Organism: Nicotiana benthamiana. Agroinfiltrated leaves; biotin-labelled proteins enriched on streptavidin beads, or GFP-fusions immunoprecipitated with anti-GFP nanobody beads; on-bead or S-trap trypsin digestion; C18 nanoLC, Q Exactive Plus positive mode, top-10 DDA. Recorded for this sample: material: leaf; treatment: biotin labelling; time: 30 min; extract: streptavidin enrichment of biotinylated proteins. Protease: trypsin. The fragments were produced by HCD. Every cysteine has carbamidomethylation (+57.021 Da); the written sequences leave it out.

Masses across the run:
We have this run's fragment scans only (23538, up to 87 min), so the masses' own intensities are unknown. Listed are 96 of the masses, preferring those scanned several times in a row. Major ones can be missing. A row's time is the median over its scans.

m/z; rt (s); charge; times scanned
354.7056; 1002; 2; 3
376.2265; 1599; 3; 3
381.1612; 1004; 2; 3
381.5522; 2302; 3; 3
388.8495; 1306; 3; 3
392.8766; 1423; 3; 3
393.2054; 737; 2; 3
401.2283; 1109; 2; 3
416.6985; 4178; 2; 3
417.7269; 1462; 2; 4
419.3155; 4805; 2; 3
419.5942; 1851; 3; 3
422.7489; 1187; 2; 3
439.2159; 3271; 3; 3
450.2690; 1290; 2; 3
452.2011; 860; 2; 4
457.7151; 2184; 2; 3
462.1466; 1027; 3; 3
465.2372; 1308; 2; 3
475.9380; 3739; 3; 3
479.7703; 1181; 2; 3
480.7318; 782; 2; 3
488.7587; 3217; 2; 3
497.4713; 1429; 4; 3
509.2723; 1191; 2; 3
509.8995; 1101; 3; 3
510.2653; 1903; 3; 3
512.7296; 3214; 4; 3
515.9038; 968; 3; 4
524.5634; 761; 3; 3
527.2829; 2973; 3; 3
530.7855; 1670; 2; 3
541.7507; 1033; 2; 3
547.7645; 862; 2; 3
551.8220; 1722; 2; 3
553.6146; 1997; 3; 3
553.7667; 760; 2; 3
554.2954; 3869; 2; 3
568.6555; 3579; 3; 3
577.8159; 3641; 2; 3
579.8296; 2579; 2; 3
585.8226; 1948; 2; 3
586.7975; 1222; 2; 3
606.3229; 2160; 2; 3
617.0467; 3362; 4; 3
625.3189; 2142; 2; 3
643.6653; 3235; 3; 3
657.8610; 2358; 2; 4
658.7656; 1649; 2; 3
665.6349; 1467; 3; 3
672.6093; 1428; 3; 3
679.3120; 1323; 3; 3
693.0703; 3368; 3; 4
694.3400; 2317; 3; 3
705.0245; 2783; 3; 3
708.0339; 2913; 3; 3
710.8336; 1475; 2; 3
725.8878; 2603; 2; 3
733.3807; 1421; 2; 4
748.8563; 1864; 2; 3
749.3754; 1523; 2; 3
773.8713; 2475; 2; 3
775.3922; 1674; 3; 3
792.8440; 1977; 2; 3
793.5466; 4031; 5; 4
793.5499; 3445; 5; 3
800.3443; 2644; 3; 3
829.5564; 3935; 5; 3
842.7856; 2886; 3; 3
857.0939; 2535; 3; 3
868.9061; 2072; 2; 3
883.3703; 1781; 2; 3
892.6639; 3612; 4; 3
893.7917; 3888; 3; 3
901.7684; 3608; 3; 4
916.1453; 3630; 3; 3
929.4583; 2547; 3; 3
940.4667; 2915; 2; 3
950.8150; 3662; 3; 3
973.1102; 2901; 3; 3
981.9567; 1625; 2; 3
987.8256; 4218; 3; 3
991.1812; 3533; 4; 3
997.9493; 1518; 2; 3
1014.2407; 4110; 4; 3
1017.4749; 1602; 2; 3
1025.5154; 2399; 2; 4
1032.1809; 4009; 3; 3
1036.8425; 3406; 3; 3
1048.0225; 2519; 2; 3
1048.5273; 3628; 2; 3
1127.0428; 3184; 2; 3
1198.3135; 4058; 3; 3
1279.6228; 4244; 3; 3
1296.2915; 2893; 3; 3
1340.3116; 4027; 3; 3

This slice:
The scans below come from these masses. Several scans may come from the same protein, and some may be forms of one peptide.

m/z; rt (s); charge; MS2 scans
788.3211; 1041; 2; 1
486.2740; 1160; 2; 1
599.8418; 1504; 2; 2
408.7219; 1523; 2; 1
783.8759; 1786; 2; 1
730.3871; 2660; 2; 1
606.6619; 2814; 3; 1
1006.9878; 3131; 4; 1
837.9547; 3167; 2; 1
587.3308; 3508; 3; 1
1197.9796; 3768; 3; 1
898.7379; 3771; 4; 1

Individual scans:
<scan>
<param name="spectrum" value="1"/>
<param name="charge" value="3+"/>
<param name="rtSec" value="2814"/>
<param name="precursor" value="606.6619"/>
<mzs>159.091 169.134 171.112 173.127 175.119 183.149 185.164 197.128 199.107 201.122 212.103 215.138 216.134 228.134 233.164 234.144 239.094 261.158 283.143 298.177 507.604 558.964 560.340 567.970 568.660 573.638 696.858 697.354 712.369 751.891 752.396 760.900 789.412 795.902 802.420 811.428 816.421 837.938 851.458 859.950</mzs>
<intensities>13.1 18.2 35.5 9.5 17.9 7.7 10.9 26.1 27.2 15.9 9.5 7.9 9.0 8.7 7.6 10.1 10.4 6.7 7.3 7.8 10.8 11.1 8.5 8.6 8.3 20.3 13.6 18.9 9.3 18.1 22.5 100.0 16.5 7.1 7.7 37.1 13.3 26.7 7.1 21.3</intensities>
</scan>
Assigned peaks: {"169.134": "a2", "171.112": "internal-PT-CO", "197.128": "b2", "199.107": "internal-PT", "212.103": "internal-PN", "216.134": "y2-H2O", "228.134": "internal-VQ", "234.144": "y2", "298.177": "b3", "507.604": "y14+++", "560.340": "y5", "573.638": "y16+++", "712.369": "y13++", "751.891": "y14-H2O++", "752.396": "y14-NH3++", "760.900": "y14++", "802.420": "y15-H2O++", "811.428": "y15++", "859.950": "y16++"}
Leading candidate: VPTPNVSVVDLVVQVSK with a calcium ion in place of two protons (+37.947 Da); the site is not settled 40%

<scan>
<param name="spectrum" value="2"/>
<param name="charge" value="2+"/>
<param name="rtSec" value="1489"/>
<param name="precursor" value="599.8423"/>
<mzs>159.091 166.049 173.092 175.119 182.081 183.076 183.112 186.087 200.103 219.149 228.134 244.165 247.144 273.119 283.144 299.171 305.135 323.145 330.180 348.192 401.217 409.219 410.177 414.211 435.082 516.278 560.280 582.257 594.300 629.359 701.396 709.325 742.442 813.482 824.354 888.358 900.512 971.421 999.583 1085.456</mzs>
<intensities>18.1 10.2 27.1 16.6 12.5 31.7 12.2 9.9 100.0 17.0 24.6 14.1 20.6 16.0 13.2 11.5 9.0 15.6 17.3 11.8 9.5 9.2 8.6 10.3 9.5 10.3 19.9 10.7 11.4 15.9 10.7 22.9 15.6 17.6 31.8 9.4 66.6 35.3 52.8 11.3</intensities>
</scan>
Assigned peaks: {"183.076": "b2-NH3", "186.087": "internal-NA", "200.103": "b2", "244.165": "y2", "273.119": "internal-NAS", "299.171": "b3", "516.278": "y5", "629.359": "y6", "742.442": "y7", "813.482": "y8", "900.512": "y9", "999.583": "y10"}
Leading candidate: AQVSALINASPK 99%
Probable second peptide in the scan: LNFDDNAAYR, 2+, precursor 599.78. Ions: y1 175.119, b2 228.134, y3 409.219, y5 594.300, y6 709.325, y7 824.354, y8 971.421, y9 1085.456

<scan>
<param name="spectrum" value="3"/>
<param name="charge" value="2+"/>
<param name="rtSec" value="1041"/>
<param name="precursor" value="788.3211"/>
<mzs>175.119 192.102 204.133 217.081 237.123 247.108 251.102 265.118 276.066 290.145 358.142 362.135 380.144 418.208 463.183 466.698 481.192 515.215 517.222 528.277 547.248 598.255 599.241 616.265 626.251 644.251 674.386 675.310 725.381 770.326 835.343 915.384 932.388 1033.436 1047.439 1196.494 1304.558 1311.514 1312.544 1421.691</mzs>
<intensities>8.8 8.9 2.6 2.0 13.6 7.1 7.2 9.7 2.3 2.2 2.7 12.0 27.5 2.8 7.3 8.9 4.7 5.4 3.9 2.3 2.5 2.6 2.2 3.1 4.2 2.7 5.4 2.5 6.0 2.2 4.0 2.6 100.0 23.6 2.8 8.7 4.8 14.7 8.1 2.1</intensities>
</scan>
Assigned peaks: {"175.119": "y1", "217.081": "internal-TD", "237.123": "a2", "247.108": "b2-H2O", "265.118": "b2", "290.145": "y2", "362.135": "b3-H2O", "380.144": "b3", "418.208": "y3", "466.698": "y7++", "481.192": "internal-TDYT", "517.222": "y8++", "547.248": "y4", "616.265": "a5", "626.251": "b5-H2O", "644.251": "b5", "675.310": "y5", "835.343": "y6", "932.388": "y7", "1033.436": "y8", "1196.494": "y9", "1311.514": "y10"}
Leading candidate: YTDYTPCQEQDR 99%

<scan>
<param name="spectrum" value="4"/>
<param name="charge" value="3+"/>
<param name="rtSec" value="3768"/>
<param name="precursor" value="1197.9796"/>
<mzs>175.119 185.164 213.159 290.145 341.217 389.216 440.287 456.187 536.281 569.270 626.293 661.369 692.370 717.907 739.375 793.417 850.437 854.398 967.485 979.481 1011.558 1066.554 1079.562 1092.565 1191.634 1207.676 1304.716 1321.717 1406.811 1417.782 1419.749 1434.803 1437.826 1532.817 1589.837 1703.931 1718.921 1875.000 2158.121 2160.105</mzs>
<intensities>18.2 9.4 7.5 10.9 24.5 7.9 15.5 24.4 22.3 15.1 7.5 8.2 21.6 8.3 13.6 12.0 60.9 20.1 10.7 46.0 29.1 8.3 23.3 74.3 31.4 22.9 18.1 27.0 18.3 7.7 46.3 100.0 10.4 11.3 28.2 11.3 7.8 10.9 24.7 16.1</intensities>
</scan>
Assigned peaks: {"175.119": "y1", "185.164": "a2", "213.159": "b2", "290.145": "y2", "341.217": "b3", "389.216": "y3", "440.287": "b4", "456.187": "internal-PWGD", "536.281": "y4", "569.270": "internal-PWGDL", "626.293": "internal-PWGDLG", "661.369": "b12++", "692.370": "y6", "717.907": "b13++", "793.417": "y7", "850.437": "y8", "979.481": "y9", "1011.558": "b9", "1079.562": "y20++", "1092.565": "y10", "1191.634": "y11", "1207.676": "b11", "1304.716": "y12", "1321.717": "b12", "1406.811": "a13", "1417.782": "b13-NH3", "1419.749": "y13", "1434.803": "b13", "1532.817": "y14", "1589.837": "y15", "2158.121": "y20"}
Leading candidate: VIQVVSDRNPVNLPWGDLGIDLVIEGTGVFVDR 99%

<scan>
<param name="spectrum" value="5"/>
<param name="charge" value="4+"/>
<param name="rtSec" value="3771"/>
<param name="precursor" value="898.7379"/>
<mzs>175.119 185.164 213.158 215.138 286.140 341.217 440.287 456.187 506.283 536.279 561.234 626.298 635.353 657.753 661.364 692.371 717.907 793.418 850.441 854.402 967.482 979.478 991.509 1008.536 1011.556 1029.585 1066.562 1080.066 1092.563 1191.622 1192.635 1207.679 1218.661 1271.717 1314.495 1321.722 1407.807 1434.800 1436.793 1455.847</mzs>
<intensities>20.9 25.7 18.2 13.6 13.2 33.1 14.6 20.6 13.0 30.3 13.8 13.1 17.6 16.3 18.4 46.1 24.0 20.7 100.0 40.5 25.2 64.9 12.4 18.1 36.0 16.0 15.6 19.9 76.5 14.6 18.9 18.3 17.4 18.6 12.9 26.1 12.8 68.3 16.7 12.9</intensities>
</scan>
The same neutral mass as scan 4, in a different charge state and at about the same time. The peaks in common include that scan's y1, y4, y6, y7, y8, y9, y10 and y11.
Assigned peaks: {"175.119": "y1", "185.164": "a2", "213.158": "b2", "286.140": "internal-GDL", "341.217": "b3", "440.287": "b4", "456.187": "internal-PWGD", "506.283": "b9++", "536.279": "y4", "635.353": "y5", "661.364": "b12++", "692.371": "y6", "717.907": "b13++", "793.418": "y7", "850.441": "y8", "979.478": "y9", "1011.556": "b9", "1092.563": "y10", "1191.622": "y11", "1192.635": "b22-NH3++", "1207.679": "b11", "1321.722": "b12", "1434.800": "b13"}
Leading candidate: VIQVVSDRNPVNLPWGDLGIDLVIEGTGVFVDR 99%

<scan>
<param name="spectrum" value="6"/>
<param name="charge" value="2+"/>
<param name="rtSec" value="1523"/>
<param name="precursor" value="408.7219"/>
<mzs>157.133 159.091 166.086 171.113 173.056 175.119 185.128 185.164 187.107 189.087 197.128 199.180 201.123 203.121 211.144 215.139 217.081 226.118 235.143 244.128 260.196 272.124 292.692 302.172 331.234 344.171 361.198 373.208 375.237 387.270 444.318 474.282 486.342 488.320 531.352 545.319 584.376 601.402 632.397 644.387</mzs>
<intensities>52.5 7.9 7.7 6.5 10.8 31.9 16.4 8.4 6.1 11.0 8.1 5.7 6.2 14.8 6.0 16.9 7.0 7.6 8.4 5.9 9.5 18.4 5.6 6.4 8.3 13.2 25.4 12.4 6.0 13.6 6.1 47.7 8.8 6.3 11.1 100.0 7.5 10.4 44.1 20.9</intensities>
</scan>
Assigned peaks: {"159.091": "immonium W", "171.113": "internal-VA", "173.056": "b2", "175.119": "y1", "244.128": "a3", "272.124": "b3", "344.171": "y2-NH3", "361.198": "y2", "474.282": "y3", "545.319": "y4", "644.387": "y5"}
Leading candidate: GDVAIWR 99%
Probable second peptide in the scan: ALTSLALK, 2+, precursor 408.76. Ions: b2 185.128, y2 260.196, y3 331.234, b4 373.208, y4 444.318, y5 531.352, y6 632.397

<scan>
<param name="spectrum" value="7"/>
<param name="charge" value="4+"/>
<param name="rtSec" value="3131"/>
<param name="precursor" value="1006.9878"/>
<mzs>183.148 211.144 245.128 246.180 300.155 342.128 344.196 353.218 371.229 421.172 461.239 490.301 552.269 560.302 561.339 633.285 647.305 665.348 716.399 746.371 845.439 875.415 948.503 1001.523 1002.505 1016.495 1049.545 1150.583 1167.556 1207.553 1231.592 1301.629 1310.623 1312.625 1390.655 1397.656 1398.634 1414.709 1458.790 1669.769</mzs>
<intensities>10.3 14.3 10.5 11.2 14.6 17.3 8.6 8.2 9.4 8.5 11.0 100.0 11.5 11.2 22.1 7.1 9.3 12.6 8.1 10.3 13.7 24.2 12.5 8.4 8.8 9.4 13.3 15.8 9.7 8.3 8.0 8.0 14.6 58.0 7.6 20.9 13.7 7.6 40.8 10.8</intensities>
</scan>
Assigned peaks: {"183.148": "internal-IP-CO", "211.144": "internal-IP", "245.128": "internal-PF", "246.180": "y2", "300.155": "internal-ADL", "342.128": "internal-PDE", "344.196": "internal-PFV", "461.239": "internal-PTYV", "490.301": "y4", "552.269": "internal-PDEPI", "561.339": "y5", "647.305": "b6", "665.348": "internal-PDEPII", "746.371": "b7", "845.439": "b8", "948.503": "y8", "1001.523": "b10", "1049.545": "y9", "1150.583": "y10", "1167.556": "y21++", "1301.629": "b13", "1310.623": "y11", "1397.656": "y12", "1414.709": "b14", "1669.769": "y15"}
Leading candidate: GDIPTYVVGVNADLYNPDEPIISNASCTTNCLAPFVK 90%

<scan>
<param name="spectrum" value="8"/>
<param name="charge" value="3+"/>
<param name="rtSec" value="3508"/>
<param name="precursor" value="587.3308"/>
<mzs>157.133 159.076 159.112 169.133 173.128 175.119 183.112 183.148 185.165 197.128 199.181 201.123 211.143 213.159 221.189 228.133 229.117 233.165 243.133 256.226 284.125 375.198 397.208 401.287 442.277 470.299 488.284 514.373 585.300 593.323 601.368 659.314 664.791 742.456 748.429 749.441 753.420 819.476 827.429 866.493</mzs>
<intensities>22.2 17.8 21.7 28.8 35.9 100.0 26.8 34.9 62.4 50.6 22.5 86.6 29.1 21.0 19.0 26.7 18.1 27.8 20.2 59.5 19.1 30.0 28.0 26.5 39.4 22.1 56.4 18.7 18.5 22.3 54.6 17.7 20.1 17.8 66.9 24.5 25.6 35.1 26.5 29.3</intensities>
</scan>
Assigned peaks: {"175.119": "y1", "228.133": "b2", "375.198": "y3", "488.284": "y4", "585.300": "b6", "601.368": "y5", "748.429": "y6", "819.476": "y7", "827.429": "b8"}
Leading candidate: LNASQALELAFLIAER as its M+1 isotope 99%

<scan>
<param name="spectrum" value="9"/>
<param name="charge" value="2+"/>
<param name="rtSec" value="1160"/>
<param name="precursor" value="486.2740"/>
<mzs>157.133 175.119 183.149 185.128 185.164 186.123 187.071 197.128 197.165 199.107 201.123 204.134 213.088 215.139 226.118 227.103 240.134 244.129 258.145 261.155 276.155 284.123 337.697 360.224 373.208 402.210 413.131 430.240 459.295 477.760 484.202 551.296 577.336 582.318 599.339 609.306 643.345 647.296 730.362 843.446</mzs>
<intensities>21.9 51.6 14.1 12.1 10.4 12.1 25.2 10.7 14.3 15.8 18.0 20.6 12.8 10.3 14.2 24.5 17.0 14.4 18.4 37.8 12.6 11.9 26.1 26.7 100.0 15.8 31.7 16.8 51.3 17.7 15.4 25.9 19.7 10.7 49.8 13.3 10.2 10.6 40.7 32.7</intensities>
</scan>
Assigned peaks: {"258.145": "y2-H2O", "276.155": "y2", "373.208": "y3", "477.760": "precursor-NH3++", "582.318": "b5-NH3", "599.339": "b5", "730.362": "y6", "843.446": "y7"}
Leading candidate: KLELDPEK 98%

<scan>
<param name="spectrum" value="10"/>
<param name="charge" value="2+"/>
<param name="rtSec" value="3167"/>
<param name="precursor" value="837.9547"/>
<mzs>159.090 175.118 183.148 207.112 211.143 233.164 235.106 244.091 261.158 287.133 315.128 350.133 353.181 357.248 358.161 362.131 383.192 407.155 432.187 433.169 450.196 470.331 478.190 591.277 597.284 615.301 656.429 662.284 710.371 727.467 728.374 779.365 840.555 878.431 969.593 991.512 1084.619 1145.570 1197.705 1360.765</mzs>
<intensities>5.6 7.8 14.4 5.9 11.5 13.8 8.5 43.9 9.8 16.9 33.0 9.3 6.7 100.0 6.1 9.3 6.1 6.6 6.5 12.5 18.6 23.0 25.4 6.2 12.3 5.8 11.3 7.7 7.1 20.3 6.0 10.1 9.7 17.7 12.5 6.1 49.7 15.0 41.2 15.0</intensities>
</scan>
Assigned peaks: {"183.148": "internal-IP-CO", "207.112": "internal-AY-CO", "211.143": "internal-IP", "235.106": "internal-AY", "244.091": "b3", "287.133": "a4", "315.128": "b4", "350.133": "internal-DAY", "357.248": "y3", "358.161": "internal-IDE", "450.196": "a5", "470.331": "y4", "478.190": "b5", "591.277": "b6", "656.429": "y6", "727.467": "y7", "840.555": "y8", "969.593": "y9", "1084.619": "y10", "1197.705": "y11", "1360.765": "y12"}
Leading candidate: GADAYIDELASVIPIK 99%

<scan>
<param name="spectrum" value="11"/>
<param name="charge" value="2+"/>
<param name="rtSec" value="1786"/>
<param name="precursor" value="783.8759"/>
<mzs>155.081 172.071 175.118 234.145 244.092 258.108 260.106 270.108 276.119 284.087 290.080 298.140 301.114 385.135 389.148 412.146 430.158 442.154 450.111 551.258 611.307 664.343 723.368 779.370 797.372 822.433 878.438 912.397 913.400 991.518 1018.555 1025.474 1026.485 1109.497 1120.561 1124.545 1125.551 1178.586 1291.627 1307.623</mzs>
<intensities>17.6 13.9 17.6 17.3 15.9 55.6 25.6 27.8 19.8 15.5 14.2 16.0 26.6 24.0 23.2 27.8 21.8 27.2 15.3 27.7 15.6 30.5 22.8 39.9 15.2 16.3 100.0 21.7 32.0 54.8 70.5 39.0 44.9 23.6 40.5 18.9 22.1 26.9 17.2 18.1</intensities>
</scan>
Assigned peaks: nothing assigned
Leading candidate: no peptide assigned

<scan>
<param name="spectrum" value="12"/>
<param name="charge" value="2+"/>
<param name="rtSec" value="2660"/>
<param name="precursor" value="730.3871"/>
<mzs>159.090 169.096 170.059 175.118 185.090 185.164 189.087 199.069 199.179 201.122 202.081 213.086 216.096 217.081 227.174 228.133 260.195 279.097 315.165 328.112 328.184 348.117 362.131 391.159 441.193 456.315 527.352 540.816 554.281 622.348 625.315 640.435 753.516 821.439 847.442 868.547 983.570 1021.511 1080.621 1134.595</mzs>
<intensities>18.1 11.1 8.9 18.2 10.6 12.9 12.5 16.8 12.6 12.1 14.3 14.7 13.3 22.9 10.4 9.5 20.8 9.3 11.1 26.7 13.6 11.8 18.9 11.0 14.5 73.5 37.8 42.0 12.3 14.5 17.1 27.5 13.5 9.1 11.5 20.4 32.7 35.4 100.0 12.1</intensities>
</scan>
Assigned peaks: {"169.096": "internal-AP", "185.090": "internal-PD-CO", "189.087": "a2", "199.069": "b2-H2O", "199.179": "internal-LL-CO", "213.086": "internal-PD", "217.081": "b2", "227.174": "internal-LL", "260.195": "y2", "328.112": "internal-PDD", "362.131": "b3-H2O", "441.193": "internal-PDDL", "456.315": "y4", "527.352": "y5", "540.816": "y10++", "554.281": "internal-PDDLL", "622.348": "y11++", "625.315": "internal-PDDLLA", "640.435": "y6", "753.516": "y7", "868.547": "y8", "983.570": "y9", "1080.621": "y10"}
Leading candidate: DTYPDDLLAPVLK 99%

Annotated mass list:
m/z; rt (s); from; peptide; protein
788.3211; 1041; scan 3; YTDYTPCQEQDR; Methyltransferase (B2D077)
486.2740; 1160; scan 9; KLELDPEK; acetyl-CoA C-acyltransferase (A0A1U7X0N9)
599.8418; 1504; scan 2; AQVSALINASPK; cysteine desulfurase (A0A1U7XKM0)
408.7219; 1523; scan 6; GDVAIWR; Methyltransferase (B2D077)
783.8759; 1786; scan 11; not assigned; -
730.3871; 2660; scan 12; DTYPDDLLAPVLK; acetyl-CoA C-acyltransferase (A0A1U7X0N9)
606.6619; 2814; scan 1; VPTPNVSVVDLVVQVSK with a calcium ion in place of two protons (+37.947 Da); the site is not settled (only a guess); GAPA, if the peptide is right
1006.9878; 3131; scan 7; GDIPTYVVGVNADLYNPDEPIISNASCTTNCLAPFVK; GAPA
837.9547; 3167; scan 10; GADAYIDELASVIPIK; Methyltransferase (B2D077)
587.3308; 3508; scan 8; LNASQALELAFLIAER as its M+1 isotope; a variant or close relative of Phospho-2-dehydro-3-deoxyheptonate aldolase (A0A1U7VXQ8)
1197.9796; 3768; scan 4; VIQVVSDRNPVNLPWGDLGIDLVIEGTGVFVDR; GAPA
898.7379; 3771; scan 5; VIQVVSDRNPVNLPWGDLGIDLVIEGTGVFVDR; GAPA

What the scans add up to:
- Scans 3, 6 and 10: 3 peptides of Methyltransferase (B2D077, Nicotiana benthamiana). These scans cover residues 93-104, 189-204 and 351-357 of its 617 residues.
- Scans 4, 5 and 7: 2 peptides of Glyceraldehyde-3-phosphate dehydrogenase A, chloroplastic (GAPA, P09043, Nicotiana tabacum). These scans cover residues 129-161 and 183-219 of its 392 residues. Scan 1 may belong here too.
- Scans 9 and 12: 2 peptides of acetyl-CoA C-acyltransferase (LOC104232816, A0A1U7X0N9, Nicotiana sylvestris). These scans cover residues 74-86 and 376-383 of its 464 residues.